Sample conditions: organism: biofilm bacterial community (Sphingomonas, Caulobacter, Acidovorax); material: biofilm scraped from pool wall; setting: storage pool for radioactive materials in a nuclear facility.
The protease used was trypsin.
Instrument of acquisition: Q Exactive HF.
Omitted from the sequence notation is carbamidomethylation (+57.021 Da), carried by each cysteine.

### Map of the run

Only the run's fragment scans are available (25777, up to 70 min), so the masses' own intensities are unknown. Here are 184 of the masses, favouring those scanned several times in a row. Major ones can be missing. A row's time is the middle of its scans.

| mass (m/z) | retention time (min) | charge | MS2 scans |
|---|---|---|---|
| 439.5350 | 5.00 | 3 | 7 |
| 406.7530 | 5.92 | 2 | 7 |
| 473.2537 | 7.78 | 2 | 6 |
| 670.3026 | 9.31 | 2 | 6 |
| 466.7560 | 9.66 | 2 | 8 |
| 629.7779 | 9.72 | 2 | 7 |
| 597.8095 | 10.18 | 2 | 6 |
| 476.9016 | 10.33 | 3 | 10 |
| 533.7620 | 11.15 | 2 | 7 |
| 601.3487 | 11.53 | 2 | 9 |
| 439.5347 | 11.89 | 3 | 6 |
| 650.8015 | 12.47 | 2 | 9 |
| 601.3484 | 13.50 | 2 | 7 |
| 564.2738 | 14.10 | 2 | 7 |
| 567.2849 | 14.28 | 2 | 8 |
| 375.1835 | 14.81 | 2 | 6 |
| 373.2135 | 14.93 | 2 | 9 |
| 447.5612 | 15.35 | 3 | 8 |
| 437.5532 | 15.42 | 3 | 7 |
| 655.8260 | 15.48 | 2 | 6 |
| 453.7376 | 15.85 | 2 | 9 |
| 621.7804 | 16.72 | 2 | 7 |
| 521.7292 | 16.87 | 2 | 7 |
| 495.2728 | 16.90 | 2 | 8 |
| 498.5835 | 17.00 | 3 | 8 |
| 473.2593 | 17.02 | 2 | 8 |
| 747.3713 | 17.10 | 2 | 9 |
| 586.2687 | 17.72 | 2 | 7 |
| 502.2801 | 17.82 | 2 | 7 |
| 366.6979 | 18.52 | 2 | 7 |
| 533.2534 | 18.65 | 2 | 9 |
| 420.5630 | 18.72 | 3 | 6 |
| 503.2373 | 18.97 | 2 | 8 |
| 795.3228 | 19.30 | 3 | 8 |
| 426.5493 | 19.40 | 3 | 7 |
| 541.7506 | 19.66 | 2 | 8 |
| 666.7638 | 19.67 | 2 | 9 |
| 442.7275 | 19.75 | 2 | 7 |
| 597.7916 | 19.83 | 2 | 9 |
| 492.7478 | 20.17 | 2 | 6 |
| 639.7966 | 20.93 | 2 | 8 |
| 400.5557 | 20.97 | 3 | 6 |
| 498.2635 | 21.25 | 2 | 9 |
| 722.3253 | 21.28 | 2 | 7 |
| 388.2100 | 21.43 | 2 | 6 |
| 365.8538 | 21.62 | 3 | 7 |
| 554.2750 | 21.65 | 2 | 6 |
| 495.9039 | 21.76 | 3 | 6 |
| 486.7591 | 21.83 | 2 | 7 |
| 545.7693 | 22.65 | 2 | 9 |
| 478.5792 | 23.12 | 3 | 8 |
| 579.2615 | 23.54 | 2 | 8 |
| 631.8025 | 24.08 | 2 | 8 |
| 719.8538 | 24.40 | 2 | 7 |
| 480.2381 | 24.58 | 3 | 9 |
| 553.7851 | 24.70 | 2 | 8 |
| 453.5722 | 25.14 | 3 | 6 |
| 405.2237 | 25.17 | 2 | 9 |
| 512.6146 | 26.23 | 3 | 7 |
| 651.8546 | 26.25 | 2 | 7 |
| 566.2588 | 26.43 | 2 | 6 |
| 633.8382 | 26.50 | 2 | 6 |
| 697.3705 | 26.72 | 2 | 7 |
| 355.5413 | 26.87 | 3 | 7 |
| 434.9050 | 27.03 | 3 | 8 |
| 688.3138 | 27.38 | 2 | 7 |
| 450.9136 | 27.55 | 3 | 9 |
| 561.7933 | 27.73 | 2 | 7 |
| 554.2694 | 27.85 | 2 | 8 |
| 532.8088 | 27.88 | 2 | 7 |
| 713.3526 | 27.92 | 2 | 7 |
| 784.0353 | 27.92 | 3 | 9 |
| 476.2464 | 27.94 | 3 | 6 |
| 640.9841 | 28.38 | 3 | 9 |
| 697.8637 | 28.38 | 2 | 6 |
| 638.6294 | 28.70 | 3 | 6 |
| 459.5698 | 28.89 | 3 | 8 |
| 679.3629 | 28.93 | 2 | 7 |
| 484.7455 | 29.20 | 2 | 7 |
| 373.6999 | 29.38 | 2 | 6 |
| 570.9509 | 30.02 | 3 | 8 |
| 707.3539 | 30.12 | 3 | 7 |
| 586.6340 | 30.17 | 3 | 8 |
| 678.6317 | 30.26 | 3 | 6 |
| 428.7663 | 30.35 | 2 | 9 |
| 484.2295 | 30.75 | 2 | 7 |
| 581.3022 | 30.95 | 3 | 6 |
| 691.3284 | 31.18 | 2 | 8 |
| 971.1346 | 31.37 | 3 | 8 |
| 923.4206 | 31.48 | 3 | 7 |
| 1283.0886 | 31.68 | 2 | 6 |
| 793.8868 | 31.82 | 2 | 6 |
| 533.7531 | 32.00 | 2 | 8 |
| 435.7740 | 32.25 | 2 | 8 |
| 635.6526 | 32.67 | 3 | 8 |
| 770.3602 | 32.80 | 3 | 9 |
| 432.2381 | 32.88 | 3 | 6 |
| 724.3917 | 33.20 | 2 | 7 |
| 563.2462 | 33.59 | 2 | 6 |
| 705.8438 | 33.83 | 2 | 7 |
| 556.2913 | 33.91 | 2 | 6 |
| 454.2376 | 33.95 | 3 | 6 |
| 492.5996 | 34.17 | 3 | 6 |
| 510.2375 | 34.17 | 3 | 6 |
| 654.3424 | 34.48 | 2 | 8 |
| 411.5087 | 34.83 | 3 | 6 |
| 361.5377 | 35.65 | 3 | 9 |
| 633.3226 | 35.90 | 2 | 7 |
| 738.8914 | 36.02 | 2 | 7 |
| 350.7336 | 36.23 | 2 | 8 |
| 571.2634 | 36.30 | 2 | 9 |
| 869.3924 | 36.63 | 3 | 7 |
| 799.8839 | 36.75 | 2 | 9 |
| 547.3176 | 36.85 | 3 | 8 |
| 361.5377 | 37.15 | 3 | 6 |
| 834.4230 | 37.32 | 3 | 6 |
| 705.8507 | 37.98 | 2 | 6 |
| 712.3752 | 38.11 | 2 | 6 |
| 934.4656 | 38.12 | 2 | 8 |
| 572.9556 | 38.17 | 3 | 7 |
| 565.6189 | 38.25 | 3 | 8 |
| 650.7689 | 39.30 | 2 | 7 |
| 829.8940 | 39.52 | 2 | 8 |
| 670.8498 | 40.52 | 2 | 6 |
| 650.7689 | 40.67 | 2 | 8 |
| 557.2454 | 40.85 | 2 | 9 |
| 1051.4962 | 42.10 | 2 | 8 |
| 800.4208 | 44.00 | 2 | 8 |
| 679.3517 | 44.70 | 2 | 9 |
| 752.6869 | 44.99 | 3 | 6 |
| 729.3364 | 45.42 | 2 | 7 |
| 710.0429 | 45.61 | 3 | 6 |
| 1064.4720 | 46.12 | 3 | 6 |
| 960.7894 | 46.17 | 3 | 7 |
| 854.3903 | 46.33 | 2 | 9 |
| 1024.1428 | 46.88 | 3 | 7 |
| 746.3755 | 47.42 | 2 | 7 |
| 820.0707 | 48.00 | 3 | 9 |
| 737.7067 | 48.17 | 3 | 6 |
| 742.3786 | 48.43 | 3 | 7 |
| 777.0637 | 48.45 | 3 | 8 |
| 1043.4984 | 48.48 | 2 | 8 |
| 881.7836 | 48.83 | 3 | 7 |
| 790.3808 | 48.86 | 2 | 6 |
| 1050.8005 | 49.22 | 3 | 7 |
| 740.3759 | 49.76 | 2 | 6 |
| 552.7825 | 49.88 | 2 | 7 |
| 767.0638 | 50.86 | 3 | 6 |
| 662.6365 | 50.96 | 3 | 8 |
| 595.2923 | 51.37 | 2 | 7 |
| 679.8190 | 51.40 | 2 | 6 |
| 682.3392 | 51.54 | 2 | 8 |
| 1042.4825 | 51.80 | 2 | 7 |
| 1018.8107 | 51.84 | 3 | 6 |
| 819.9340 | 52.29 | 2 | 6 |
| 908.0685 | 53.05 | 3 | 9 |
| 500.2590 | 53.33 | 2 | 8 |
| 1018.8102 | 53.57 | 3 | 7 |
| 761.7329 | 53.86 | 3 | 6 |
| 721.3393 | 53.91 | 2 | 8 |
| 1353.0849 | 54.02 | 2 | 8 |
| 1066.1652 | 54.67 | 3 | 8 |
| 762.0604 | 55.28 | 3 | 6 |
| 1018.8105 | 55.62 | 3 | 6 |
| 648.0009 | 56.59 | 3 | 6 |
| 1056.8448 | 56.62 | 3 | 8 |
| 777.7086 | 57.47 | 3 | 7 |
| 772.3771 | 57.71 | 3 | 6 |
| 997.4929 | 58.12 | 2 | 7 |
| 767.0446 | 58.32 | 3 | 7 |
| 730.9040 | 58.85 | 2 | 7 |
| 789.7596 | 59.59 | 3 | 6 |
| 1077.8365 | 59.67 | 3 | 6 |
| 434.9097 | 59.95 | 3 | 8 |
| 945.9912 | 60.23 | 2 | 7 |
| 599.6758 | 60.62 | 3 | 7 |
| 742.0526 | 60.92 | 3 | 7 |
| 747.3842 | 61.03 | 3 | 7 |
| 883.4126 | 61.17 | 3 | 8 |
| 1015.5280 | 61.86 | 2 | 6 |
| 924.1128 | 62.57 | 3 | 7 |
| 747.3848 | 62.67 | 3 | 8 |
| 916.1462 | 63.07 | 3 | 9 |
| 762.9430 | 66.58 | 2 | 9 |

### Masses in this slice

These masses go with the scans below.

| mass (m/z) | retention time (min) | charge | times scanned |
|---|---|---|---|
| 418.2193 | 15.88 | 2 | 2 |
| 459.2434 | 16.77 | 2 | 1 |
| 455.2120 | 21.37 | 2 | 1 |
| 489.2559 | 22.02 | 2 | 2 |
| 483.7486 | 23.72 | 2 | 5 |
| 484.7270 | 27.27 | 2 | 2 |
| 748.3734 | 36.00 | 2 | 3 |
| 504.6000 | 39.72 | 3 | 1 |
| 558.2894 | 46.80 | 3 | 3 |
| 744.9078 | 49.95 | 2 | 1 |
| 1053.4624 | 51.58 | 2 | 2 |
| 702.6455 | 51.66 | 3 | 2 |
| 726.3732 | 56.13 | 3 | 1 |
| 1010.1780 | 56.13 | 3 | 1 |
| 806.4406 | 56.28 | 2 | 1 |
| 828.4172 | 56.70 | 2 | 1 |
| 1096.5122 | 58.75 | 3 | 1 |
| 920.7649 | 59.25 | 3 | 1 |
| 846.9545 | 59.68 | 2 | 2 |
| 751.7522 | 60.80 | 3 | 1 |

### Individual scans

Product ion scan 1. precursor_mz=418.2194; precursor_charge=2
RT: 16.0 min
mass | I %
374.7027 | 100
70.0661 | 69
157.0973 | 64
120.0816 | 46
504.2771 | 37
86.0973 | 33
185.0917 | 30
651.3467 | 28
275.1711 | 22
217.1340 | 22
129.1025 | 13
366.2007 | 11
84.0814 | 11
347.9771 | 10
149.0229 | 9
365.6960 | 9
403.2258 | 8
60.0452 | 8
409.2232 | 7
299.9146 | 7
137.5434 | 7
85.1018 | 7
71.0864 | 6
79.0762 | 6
Top hit: SPFTQAGK, near certain, 99%
Peak identities: {"y(7)++": 374.7027, "imm P": 70.0661, "a(2)": 157.0973, "imm F": 120.0816, "y(5)": 504.2771, "b(2)": 185.0917, "y(6)": 651.3467, "y(3)": 275.1711, "y(1)-H2O": 129.1025, "imm K-NH3": 84.0814, "y(7)-H2O++": 365.6960, "y(4)": 403.2258, "a(1)": 60.0452}

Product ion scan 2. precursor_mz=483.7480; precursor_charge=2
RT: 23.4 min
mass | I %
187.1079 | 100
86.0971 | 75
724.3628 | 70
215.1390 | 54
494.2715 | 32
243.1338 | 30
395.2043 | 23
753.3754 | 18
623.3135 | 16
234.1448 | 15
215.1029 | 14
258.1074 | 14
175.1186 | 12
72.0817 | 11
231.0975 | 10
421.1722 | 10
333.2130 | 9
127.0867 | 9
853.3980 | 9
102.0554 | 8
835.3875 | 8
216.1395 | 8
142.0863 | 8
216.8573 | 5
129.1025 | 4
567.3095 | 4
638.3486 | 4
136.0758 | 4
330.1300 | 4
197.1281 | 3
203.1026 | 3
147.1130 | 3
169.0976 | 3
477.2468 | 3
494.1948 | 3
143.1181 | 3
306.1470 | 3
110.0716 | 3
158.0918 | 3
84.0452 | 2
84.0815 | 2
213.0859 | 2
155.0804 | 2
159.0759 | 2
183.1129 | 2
Top hit: LETEVGYR, near certain, 98%
Peak identities: {"imm L/I": 86.0971, "y(6)": 724.3628, "a(2)": 215.1390, "y(4)": 494.2715, "b(2)": 243.1338, "y(3)": 395.2043, "y(5)": 623.3135, "y(1)": 175.1186, "imm V": 72.0817, "int ET": 231.0975, "y(7)": 853.3980, "imm E": 102.0554, "y(7)-H2O": 835.3875, "imm Y": 136.0758, "int ET-CO": 203.1026, "y(4)-NH3": 477.2468, "y(1)-NH3": 158.0918, "imm E-H2O": 84.0452, "int ET-H2O": 213.0859}
Probable co-eluting peptide: DVDAAYVSK [z=2] - y(1) 147.1130, b(2) 215.1029, y(2) 234.1448, b(3) 330.1300, y(3) 333.2130, y(5) 567.3095, y(6) 638.3486, y(7) 753.3754

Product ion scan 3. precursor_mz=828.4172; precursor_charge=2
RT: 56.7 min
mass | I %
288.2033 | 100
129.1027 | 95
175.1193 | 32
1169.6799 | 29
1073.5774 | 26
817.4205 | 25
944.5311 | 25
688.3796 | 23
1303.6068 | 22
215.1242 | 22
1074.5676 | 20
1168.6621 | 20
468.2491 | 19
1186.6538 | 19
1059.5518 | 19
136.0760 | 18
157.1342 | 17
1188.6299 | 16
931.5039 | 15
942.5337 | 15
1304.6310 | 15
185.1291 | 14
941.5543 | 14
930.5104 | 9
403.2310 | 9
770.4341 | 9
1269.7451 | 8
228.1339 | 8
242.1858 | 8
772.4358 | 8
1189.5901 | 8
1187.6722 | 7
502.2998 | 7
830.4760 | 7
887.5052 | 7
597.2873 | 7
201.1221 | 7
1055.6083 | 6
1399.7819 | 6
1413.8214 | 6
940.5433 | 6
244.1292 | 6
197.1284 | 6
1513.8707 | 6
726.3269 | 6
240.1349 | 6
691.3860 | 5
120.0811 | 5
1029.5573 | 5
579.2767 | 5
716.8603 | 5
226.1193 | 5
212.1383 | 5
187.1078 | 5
Top hit: (-17.03)-QIKDEEIEWVDLR, near certain, 99%
Peak identities: {"y(2)": 288.2033, "y(1)": 175.1193, "y(6)": 817.4205, "y(5)": 688.3796, "y(10)": 1303.6068, "b(4)": 468.2491, "y(8)": 1059.5518, "y(7)": 930.5104, "y(3)": 403.2310, "y(4)": 502.2998, "b(5)": 597.2873, "a(2)": 197.1284, "b(6)": 726.3269, "b(5)-H2O": 579.2767}

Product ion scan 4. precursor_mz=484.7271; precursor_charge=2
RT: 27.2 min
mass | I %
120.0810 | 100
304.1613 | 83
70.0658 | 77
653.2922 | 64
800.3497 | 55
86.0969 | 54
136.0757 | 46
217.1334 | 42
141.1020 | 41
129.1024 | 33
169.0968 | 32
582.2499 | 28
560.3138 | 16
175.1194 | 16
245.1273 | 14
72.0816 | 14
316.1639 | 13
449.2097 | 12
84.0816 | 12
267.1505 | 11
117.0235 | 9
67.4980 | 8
Top hit: APFAYDER, near certain, 99%
Peak identities: {"imm F": 120.0810, "y(2)": 304.1613, "imm P": 70.0658, "y(5)": 653.2922, "y(6)": 800.3497, "imm Y": 136.0757, "int PF-CO": 217.1334, "a(2)": 141.1020, "b(2)": 169.0968, "y(4)": 582.2499, "y(1)": 175.1194, "int PF": 245.1273, "b(3)": 316.1639, "y(7)++": 449.2097}

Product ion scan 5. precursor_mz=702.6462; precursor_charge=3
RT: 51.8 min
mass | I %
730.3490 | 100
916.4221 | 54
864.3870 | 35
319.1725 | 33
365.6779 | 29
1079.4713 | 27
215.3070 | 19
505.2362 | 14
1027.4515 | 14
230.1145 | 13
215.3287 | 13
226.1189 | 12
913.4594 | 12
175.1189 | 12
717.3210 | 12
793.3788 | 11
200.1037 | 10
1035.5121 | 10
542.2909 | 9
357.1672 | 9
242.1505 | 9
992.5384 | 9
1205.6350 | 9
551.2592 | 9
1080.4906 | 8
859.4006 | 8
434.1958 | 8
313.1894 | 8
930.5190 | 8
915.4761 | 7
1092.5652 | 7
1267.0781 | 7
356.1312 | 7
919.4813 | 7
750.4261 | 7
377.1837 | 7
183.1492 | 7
Top hit: TQFDPGAYYFGEPQADGSR, very likely, 95%
Peak identities: {"y(7)": 730.3490, "y(9)": 916.4221, "y(3)": 319.1725, "y(7)++": 365.6779, "y(5)": 505.2362, "b(2)": 230.1145, "int PQ": 226.1189, "y(1)": 175.1189, "b(7)": 717.3210, "int QA": 200.1037, "y(7)-NH3++": 357.1672, "y(8)": 859.4006, "y(4)": 434.1958, "b(3)": 377.1837}

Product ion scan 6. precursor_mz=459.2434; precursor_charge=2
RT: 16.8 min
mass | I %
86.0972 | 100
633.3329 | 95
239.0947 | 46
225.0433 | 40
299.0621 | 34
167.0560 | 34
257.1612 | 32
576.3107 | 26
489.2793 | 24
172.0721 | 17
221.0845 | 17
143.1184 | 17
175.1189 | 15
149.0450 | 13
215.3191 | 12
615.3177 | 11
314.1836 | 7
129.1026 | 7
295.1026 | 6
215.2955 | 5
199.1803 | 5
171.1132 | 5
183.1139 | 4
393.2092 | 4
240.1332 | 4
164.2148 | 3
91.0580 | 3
Top hit: GNLGSKGER, near certain, 99%
Peak identities: {"imm L/I": 86.0972, "y(6)": 633.3329, "a(3)": 257.1612, "y(5)": 576.3107, "y(4)": 489.2793, "b(2)": 172.0721, "int LG-CO": 143.1184, "y(1)": 175.1189, "y(6)-H2O": 615.3177, "int LG": 171.1132}

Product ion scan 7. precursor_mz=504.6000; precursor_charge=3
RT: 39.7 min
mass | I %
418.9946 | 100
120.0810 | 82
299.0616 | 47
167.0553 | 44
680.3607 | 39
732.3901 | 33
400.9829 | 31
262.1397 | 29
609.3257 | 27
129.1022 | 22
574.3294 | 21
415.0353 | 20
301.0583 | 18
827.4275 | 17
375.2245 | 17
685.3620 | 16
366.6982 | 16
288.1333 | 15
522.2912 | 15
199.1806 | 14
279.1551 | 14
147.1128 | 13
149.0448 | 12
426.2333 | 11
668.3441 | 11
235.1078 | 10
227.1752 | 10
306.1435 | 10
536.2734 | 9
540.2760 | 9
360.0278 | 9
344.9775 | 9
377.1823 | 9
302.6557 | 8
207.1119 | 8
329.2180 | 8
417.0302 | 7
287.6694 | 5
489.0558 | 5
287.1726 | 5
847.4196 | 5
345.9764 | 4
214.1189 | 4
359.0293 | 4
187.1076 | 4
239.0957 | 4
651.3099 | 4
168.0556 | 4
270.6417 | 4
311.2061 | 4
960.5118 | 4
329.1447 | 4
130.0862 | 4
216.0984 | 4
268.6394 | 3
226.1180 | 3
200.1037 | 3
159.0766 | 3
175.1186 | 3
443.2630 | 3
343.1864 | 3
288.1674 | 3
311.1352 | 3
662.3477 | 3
Top hit: KSLNNQFASFIDK, near certain, 99%
Peak identities: {"imm F": 120.0810, "y(6)": 680.3607, "y(2)": 262.1397, "y(5)": 609.3257, "y(1)-H2O": 129.1022, "y(7)": 827.4275, "y(3)": 375.2245, "b(6)": 685.3620, "int FAS-H2O": 288.1333, "y(4)": 522.2912, "b(5)++": 279.1551, "y(1)": 147.1128, "b(4)-NH3": 426.2333, "int FAS": 306.1435, "b(5)-NH3": 540.2760, "b(3)": 329.2180, "b(5)-NH3++": 270.6417, "b(3)-H2O": 311.2061, "y(1)-NH3": 130.0862, "b(4)": 443.2630, "b(6)++": 343.1864, "y(6)-H2O": 662.3477}

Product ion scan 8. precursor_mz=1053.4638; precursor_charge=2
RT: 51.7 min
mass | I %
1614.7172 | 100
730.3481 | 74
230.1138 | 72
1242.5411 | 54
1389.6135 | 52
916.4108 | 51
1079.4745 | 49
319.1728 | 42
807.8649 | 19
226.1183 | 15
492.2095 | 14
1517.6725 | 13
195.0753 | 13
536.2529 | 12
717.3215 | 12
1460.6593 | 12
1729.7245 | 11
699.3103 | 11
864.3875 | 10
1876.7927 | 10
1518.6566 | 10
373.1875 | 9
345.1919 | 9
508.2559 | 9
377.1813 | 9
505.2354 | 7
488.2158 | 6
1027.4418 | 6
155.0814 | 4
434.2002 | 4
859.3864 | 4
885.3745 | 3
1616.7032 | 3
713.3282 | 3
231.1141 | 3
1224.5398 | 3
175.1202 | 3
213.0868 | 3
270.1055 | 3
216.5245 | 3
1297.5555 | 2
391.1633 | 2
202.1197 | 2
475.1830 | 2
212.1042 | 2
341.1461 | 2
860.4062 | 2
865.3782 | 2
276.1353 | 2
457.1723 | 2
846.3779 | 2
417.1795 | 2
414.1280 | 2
Same neutral mass as scan 5, at another charge and at about the same time. The peaks in common include that scan's b(7), y(1), y(3), y(4), y(5), y(7), y(8) and y(9).
Top hit: TQFDPGAYYFGEPQADGSR, likely, 65%; TQFDPGAYFYGEPQADGSR, long shot, 30%
Peak identities (best match): {"y(15)": 1614.7172, "y(7)": 730.3481, "b(2)": 230.1138, "y(12)": 1389.6135, "y(9)": 916.4108, "y(3)": 319.1728, "y(15)++": 807.8649, "int PQ": 226.1183, "b(4)": 492.2095, "y(14)": 1517.6725, "b(7)": 717.3215, "y(13)": 1460.6593, "y(16)": 1729.7245, "b(7)-H2O": 699.3103, "y(17)": 1876.7927, "b(3)": 377.1813, "y(5)": 505.2354, "y(5)-NH3": 488.2158, "int PG": 155.0814, "y(4)": 434.2002, "y(8)": 859.3864, "y(7)-NH3": 713.3282, "y(1)": 175.1202, "b(2)-NH3": 213.0868, "int QFD": 391.1633, "a(2)": 202.1197, "b(4)-NH3": 475.1830, "b(2)-H2O": 212.1042, "int DPGA": 341.1461, "y(16)++": 865.3782, "int QF": 276.1353, "y(4)-NH3": 417.1795}

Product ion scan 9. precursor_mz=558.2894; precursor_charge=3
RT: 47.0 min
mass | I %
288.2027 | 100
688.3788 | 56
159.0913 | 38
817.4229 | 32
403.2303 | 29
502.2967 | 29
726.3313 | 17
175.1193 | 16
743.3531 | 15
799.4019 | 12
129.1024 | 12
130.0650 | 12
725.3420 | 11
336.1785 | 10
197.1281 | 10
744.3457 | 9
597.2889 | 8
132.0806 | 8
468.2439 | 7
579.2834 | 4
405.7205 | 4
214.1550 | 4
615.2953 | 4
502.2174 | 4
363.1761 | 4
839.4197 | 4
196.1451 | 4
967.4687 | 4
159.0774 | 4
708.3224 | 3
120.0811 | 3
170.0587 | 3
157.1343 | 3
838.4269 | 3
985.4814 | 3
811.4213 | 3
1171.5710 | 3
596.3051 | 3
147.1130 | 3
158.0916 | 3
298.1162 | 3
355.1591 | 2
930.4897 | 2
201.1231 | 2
Compared with scan 3, this peptide measures about 17.03 Da heavier. Recurring here: that scan's y(1), y(2), y(3), y(4), y(5), y(6) and y(7). Shifted by that mass: scan 3's b(6) to 743.3531.
Top hit: QIKDEEIEWVDLR, near certain, 99%
Peak identities: {"y(2)": 288.2027, "y(5)": 688.3788, "imm W": 159.0913, "y(6)": 817.4229, "y(3)": 403.2303, "y(4)": 502.2967, "b(6)-NH3": 726.3313, "y(1)": 175.1193, "b(6)": 743.3531, "y(6)-H2O": 799.4019, "b(6)-H2O": 725.3420, "y(5)-NH3++": 336.1785, "b(5)-NH3": 597.2889, "b(4)-NH3": 468.2439, "a(2)": 214.1550, "int KDEE": 502.2174, "b(6)-H2O++": 363.1761, "b(7)-NH3": 839.4197, "b(8)-H2O": 967.4687, "b(7)-H2O": 838.4269, "b(8)": 985.4814, "b(9)": 1171.5710, "b(5)-H2O": 596.3051, "y(1)-NH3": 158.0916, "y(7)": 930.4897}

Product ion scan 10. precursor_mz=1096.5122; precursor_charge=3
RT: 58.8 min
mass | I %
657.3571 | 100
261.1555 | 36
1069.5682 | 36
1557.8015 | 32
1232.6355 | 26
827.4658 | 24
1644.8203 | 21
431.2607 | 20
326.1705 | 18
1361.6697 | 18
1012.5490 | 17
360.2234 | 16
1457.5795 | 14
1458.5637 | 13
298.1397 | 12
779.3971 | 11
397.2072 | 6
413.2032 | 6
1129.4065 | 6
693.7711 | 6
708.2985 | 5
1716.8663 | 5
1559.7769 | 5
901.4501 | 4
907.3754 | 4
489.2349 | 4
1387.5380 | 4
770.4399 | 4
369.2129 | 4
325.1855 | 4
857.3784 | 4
Top hit: EAYSQFCEGGWAALASPVEYGGQGLPEAVNK selected as M+2, very likely, 90%
Peak identities: {"y(6)": 657.3571, "y(2)": 261.1555, "y(11)": 1069.5682, "y(15)": 1557.8015, "y(12)": 1232.6355, "y(8)": 827.4658, "y(16)": 1644.8203, "y(4)": 431.2607, "int PVE": 326.1705, "y(13)": 1361.6697, "y(10)": 1012.5490, "y(3)": 360.2234, "b(13)": 1457.5795, "int PEA": 298.1397, "y(15)++": 779.3971, "int GLPE": 397.2072, "int SPVE": 413.2032, "b(6)-H2O": 708.2985, "int PVEY": 489.2349, "y(7)": 770.4399, "int LASP": 369.2129}

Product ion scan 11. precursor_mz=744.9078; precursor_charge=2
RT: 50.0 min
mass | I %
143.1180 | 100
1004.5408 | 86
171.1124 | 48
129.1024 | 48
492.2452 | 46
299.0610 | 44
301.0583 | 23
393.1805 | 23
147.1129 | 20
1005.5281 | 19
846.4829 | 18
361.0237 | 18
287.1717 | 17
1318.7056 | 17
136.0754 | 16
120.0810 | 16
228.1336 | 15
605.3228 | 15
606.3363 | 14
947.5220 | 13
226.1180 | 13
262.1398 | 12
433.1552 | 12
Top hit: AVGSGLGTAAVIVMDK, near certain, 99%
Peak identities: {"a(2)": 143.1180, "y(10)": 1004.5408, "b(2)": 171.1124, "y(1)-H2O": 129.1024, "y(4)": 492.2452, "y(3)": 393.1805, "y(1)": 147.1129, "y(8)": 846.4829, "y(14)": 1318.7056, "b(3)": 228.1336, "y(9)": 947.5220, "y(2)": 262.1398}

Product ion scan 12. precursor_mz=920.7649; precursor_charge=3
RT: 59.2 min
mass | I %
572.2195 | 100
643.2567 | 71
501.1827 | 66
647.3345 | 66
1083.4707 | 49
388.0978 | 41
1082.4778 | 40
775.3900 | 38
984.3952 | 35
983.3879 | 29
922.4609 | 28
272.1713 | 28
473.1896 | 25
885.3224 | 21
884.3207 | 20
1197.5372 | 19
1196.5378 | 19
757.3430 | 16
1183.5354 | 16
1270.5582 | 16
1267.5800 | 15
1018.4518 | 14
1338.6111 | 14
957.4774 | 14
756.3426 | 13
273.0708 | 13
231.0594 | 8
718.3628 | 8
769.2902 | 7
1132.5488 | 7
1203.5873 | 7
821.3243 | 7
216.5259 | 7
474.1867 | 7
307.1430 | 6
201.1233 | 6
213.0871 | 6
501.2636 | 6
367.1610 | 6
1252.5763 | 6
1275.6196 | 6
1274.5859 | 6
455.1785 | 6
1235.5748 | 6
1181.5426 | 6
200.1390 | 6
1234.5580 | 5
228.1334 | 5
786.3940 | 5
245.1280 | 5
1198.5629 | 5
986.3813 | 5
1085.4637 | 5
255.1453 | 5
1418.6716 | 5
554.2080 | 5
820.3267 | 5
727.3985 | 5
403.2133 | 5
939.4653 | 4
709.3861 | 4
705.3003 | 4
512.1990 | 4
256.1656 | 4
Top hit: VAGTEIGVTEPDATFSTCFGAPFMPR selected as M+2, very likely, 90%
Peak identities: {"y(5)": 647.3345, "y(9)": 1082.4778, "y(7)": 775.3900, "y(8)": 922.4609, "y(2)": 272.1713, "y(10)": 1183.5354, "y(11)": 1270.5582, "b(10)": 957.4774, "y(6)": 718.3628, "y(11)-H2O": 1252.5763, "a(3)": 200.1390, "b(3)": 228.1334, "y(2)-NH3": 255.1453, "b(8)": 727.3985, "y(3)": 403.2133, "b(10)-H2O": 939.4653, "b(8)-H2O": 709.3861}

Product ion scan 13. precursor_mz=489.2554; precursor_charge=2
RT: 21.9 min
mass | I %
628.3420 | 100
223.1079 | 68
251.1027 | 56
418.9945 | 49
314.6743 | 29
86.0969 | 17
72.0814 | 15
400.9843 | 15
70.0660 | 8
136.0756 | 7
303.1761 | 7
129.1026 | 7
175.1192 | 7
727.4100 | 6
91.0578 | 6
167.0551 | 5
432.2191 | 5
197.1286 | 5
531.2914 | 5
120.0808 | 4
Top hit: SYVPVEQR, near certain, 99%
Peak identities: {"y(5)": 628.3420, "a(2)": 223.1079, "b(2)": 251.1027, "y(5)++": 314.6743, "imm V": 72.0814, "imm P": 70.0660, "imm Y": 136.0756, "y(2)": 303.1761, "y(1)": 175.1192, "y(6)": 727.4100, "y(3)": 432.2191, "int VP": 197.1286, "y(4)": 531.2914}

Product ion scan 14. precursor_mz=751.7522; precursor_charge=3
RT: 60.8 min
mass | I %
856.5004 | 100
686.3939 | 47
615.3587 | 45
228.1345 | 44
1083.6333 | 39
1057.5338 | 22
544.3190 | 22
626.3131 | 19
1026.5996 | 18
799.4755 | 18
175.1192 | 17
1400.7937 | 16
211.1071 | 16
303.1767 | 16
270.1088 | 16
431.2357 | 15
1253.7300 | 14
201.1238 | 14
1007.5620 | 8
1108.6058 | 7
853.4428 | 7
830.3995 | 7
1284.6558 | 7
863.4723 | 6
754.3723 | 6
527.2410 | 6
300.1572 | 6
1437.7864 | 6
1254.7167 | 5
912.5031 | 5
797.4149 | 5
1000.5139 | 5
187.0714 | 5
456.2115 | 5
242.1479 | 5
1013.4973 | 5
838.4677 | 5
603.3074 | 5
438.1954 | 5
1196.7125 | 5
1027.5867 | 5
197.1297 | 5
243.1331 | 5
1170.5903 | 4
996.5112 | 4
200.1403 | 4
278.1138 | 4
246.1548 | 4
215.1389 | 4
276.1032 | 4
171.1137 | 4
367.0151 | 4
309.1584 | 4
Top hit: VQPGDSVAVFGLGGIGLAAIQGAR, near certain, 99%
Peak identities: {"y(9)": 856.5004, "y(7)": 686.3939, "y(6)": 615.3587, "b(2)": 228.1345, "y(12)": 1083.6333, "b(11)": 1057.5338, "y(5)": 544.3190, "y(11)": 1026.5996, "y(8)": 799.4755, "y(1)": 175.1192, "y(15)": 1400.7937, "b(2)-NH3": 211.1071, "y(3)": 303.1767, "int PGD": 270.1088, "y(4)": 431.2357, "y(14)": 1253.7300, "b(9)": 853.4428, "b(14)": 1284.6558, "b(8)": 754.3723, "b(10)": 1000.5139, "int PGDSV": 456.2115, "int IQ": 242.1479, "y(13)": 1196.7125, "a(2)": 200.1403, "y(2)": 246.1548, "int VA": 171.1137}

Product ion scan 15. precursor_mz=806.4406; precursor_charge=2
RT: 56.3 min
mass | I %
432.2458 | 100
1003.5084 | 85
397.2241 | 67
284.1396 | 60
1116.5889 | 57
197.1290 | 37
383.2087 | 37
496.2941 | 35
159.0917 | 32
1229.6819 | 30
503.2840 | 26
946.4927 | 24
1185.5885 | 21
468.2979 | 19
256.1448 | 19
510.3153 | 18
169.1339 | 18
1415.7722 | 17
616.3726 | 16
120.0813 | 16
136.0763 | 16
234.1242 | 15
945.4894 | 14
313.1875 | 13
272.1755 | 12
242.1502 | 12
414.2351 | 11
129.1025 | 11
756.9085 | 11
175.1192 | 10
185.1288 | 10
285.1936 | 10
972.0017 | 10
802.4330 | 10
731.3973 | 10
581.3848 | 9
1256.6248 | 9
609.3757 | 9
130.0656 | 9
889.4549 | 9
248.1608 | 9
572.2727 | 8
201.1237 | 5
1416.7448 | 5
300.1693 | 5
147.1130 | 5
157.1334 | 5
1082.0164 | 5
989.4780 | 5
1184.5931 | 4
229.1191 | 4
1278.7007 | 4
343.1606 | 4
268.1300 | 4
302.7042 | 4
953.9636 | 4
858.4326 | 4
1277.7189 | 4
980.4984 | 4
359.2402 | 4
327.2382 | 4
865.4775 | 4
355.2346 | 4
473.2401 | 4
Top hit: VPWLIGGSADLAPSTK, near certain, 99%
Peak identities: {"y(4)": 432.2458, "y(11)": 1003.5084, "int PWL": 397.2241, "int PW": 284.1396, "y(12)": 1116.5889, "b(2)": 197.1290, "b(3)": 383.2087, "b(4)": 496.2941, "imm W": 159.0917, "y(13)": 1229.6819, "y(5)": 503.2840, "y(10)": 946.4927, "a(4)": 468.2979, "int PW-CO": 256.1448, "a(2)": 169.1339, "y(14)": 1415.7722, "y(6)": 616.3726, "int WL-CO": 272.1755, "y(4)-H2O": 414.2351, "y(1)-H2O": 129.1025, "y(15)++": 756.9085, "int LA": 185.1288, "y(8)": 802.4330, "y(7)": 731.3973, "a(5)": 581.3848, "b(5)": 609.3757, "y(9)": 889.4549, "y(2)": 248.1608, "int DL-CO": 201.1237, "int WL": 300.1693, "y(1)": 147.1130, "int LA-CO": 157.1334, "int DL": 229.1191}

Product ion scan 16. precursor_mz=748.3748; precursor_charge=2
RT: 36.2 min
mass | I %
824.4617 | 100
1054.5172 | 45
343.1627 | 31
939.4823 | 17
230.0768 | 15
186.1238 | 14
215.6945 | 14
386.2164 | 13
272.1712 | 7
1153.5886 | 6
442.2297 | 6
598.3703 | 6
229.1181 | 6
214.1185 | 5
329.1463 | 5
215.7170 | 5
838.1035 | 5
Top hit: IDNVDDPEIVNPR, near certain, 99%
Peak identities: {"y(7)": 824.4617, "y(9)": 1054.5172, "b(3)": 343.1627, "y(8)": 939.4823, "int DN": 230.0768, "int NV-CO": 186.1238, "y(3)": 386.2164, "y(2)": 272.1712, "y(10)": 1153.5886, "b(4)": 442.2297, "y(5)": 598.3703, "b(2)": 229.1181, "int NV": 214.1185, "int DNV": 329.1463}

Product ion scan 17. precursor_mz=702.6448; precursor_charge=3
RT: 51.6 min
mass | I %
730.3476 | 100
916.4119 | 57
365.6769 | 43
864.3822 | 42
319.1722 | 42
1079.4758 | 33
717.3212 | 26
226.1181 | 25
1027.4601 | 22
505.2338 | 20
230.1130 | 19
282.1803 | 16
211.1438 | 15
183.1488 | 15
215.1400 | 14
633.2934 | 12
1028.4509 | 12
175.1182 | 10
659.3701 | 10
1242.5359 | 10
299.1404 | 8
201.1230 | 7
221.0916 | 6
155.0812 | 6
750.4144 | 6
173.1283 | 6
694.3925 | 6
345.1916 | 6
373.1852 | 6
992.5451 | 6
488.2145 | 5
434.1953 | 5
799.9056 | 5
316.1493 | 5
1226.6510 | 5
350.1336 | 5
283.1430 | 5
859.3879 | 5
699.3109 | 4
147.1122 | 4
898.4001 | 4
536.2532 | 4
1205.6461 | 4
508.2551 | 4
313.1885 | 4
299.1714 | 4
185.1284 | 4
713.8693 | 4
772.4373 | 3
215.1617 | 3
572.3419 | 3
Same precursor as scan 5 and at about the same time. Shared peaks include scan 5's y(1), y(3), y(4), y(5), y(7), y(7)++, y(8) and y(9).
Top hit: TQFDPGAYYFGEPQADGSR, very likely, 95%; TQFDPGAYFYGEPQADGSR, long shot, 5%
Peak identities (best match): {"y(7)": 730.3476, "y(9)": 916.4119, "y(7)++": 365.6769, "y(3)": 319.1722, "b(7)": 717.3212, "int PQ": 226.1181, "y(5)": 505.2338, "b(2)": 230.1130, "y(6)": 633.2934, "y(1)": 175.1182, "int PG": 155.0812, "y(5)-NH3": 488.2145, "y(4)": 434.1953, "y(8)": 859.3879, "b(7)-H2O": 699.3109, "y(9)-H2O": 898.4001}

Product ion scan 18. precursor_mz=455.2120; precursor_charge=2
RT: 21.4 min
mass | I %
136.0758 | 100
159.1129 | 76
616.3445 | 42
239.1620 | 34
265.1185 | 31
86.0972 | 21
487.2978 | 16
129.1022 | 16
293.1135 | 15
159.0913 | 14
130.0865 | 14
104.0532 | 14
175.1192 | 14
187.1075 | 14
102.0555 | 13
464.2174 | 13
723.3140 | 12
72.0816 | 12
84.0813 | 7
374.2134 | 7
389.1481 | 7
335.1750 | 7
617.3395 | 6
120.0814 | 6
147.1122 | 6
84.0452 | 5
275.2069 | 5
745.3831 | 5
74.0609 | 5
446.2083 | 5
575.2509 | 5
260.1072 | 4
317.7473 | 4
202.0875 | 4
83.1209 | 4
Top hit: SVMQEMGK, very likely, 95%
Peak identities: {"a(2)": 159.1129, "y(1)-H2O": 129.1022, "y(1)-NH3": 130.0865, "imm M": 104.0532, "b(2)": 187.1075, "imm E": 102.0555, "y(4)": 464.2174, "y(6)": 723.3140, "imm V": 72.0816, "imm K-NH3": 84.0813, "int MQE": 389.1481, "y(3)": 335.1750, "y(1)": 147.1122, "imm E-H2O": 84.0452, "b(4)": 446.2083, "b(5)": 575.2509}

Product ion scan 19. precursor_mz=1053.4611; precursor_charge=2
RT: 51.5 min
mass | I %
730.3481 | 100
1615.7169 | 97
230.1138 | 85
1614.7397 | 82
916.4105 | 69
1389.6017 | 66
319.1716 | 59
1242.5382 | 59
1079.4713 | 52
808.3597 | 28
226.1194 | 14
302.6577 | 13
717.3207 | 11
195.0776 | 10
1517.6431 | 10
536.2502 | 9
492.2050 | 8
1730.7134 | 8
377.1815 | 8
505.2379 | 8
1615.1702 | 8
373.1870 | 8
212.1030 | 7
Same neutral mass as scan 17, at another charge and at about the same time. The peaks in common include that scan's b(2), b(7), y(3), y(5), y(7) and y(9).
Top hit: TQFDPGAYYFGEPQADGSR, very likely, 95%
Peak identities: {"y(7)": 730.3481, "b(2)": 230.1138, "y(15)": 1614.7397, "y(9)": 916.4105, "y(12)": 1389.6017, "y(3)": 319.1716, "int PQ": 226.1194, "b(7)": 717.3207, "y(14)": 1517.6431, "b(4)": 492.2050, "b(3)": 377.1815, "y(5)": 505.2379, "b(2)-H2O": 212.1030}

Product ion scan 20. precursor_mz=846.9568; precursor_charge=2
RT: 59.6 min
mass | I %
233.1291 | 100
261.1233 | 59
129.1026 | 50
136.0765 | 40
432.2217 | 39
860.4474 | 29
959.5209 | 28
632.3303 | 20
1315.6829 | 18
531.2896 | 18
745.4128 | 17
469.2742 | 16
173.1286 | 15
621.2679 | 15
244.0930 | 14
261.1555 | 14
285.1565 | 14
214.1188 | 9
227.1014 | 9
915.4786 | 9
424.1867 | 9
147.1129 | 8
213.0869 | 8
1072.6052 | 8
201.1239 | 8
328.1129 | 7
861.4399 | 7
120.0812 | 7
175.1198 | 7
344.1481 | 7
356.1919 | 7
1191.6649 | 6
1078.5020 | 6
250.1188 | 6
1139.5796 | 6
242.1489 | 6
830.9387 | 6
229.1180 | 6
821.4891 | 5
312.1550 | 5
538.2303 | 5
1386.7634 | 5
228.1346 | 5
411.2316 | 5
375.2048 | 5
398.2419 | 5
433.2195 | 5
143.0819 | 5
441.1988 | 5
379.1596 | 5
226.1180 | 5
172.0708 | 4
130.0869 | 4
Top hit: not identified

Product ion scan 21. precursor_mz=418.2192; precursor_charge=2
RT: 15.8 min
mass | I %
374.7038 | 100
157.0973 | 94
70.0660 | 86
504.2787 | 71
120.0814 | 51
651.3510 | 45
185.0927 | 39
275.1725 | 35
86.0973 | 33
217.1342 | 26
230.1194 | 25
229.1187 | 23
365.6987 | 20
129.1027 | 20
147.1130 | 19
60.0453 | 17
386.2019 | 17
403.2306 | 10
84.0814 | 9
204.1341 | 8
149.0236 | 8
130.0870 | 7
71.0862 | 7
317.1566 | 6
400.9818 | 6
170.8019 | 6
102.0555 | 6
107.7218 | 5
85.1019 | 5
The same precursor as scan 1 and at about the same time. Shared peaks include that scan's b(2), y(3), y(4), y(5), y(6) and y(7)++.
Top hit: SPFTQAGK, near certain, 99%
Peak identities: {"y(7)++": 374.7038, "a(2)": 157.0973, "imm P": 70.0660, "y(5)": 504.2787, "imm F": 120.0814, "y(6)": 651.3510, "b(2)": 185.0927, "y(3)": 275.1725, "y(7)-H2O++": 365.6987, "y(1)-H2O": 129.1027, "y(1)": 147.1130, "a(1)": 60.0453, "y(4)-NH3": 386.2019, "y(4)": 403.2306, "imm K-NH3": 84.0814, "y(2)": 204.1341, "y(1)-NH3": 130.0870}

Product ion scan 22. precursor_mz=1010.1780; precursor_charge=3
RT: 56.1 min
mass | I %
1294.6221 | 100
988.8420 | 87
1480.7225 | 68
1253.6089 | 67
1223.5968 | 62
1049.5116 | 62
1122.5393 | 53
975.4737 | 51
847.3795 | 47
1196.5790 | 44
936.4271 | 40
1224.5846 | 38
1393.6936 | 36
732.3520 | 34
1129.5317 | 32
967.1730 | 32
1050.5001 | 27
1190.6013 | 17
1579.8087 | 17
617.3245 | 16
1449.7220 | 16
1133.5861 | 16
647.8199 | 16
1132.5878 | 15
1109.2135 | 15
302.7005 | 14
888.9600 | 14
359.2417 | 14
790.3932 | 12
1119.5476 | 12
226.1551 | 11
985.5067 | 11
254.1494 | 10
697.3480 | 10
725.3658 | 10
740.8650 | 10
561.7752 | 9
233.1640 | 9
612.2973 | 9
Top hit: M(+15.99)RVFQEEIFGPVVSVATFKDDEEALR, near certain, 99%
Peak identities: {"y(11)": 1294.6221, "prec-CH4SO+++": 988.8420, "y(13)": 1480.7225, "b(10)": 1253.6089, "y(10)": 1223.5968, "b(8)": 1049.5116, "y(9)": 1122.5393, "y(8)": 975.4737, "y(7)": 847.3795, "b(9)": 1196.5790, "b(7)": 936.4271, "y(12)": 1393.6936, "y(6)": 732.3520, "y(14)": 1579.8087, "y(5)": 617.3245, "b(12)": 1449.7220, "y(11)++": 647.8199, "y(3)": 359.2417, "y(14)++": 790.3932, "b(8)-CH4SO": 985.5067, "int GPV": 254.1494, "y(12)++": 697.3480, "b(12)++": 725.3658, "y(13)++": 740.8650, "y(9)++": 561.7752, "y(10)++": 612.2973}

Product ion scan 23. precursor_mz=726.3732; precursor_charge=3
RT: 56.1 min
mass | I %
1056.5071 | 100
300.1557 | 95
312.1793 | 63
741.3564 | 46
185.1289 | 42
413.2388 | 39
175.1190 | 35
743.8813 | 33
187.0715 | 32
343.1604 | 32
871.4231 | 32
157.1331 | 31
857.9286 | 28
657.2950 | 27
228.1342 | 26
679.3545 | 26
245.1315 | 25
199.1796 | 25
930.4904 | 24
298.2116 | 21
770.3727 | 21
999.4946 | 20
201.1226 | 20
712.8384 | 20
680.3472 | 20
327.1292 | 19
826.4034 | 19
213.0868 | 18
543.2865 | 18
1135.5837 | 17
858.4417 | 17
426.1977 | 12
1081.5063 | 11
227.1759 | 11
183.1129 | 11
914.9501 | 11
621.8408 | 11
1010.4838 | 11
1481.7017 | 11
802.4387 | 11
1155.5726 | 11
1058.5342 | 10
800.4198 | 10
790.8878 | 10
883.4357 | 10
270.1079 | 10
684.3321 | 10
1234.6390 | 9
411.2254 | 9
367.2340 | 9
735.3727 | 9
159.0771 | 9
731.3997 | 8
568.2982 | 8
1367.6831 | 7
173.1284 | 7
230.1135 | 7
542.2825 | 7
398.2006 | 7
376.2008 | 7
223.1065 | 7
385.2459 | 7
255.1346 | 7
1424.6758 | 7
Top hit: DALLLAVGGPDVGQTLTEDHR, very likely, 90%
Peak identities: {"y(9)": 1056.5071, "b(3)": 300.1557, "y(2)": 312.1793, "y(14)++": 741.3564, "int AL": 185.1289, "b(4)": 413.2388, "y(1)": 175.1190, "b(2)": 187.0715, "y(7)": 871.4231, "int AL-CO": 157.1331, "y(5)": 657.2950, "int AVG": 228.1342, "int LL-CO": 199.1796, "y(18)-H2O++": 930.4904, "int ALL": 298.2116, "y(6)": 770.3727, "y(8)": 999.4946, "y(13)++": 712.8384, "int GGPD": 327.1292, "y(16)++": 826.4034, "int PD": 213.0868, "int LL": 227.1759, "y(14)": 1481.7017, "y(10)": 1155.5726, "y(15)++": 790.8878, "int GPD": 270.1079, "y(12)++": 684.3321, "a(2)": 159.0771, "int QT": 230.1135, "a(4)": 385.2459, "y(13)": 1424.6758}

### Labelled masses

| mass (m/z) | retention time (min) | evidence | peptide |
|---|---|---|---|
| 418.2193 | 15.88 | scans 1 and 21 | SPFTQAGK |
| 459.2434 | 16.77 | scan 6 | GNLGSKGER |
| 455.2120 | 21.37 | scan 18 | SVMQEMGK |
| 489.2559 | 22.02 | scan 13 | SYVPVEQR |
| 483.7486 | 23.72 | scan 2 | LETEVGYR |
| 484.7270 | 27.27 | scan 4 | APFAYDER |
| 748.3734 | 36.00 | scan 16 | IDNVDDPEIVNPR |
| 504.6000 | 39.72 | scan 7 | KSLNNQFASFIDK |
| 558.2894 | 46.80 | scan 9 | QIKDEEIEWVDLR |
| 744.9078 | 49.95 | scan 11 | AVGSGLGTAAVIVMDK |
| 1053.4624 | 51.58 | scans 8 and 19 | TQFDPGAYYFGEPQADGSR |
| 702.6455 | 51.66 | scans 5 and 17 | TQFDPGAYYFGEPQADGSR |
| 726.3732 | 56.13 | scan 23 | DALLLAVGGPDVGQTLTEDHR |
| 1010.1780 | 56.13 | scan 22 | M(+15.99)RVFQEEIFGPVVSVATFKDDEEALR |
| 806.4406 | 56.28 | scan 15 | VPWLIGGSADLAPSTK |
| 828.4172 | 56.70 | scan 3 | (-17.03)-QIKDEEIEWVDLR |
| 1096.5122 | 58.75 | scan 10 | EAYSQFCEGGWAALASPVEYGGQGLPEAVNK selected as M+2 |
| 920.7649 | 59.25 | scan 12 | VAGTEIGVTEPDATFSTCFGAPFMPR selected as M+2 |
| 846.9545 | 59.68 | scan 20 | not assigned |
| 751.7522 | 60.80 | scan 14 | VQPGDSVAVFGLGGIGLAAIQGAR |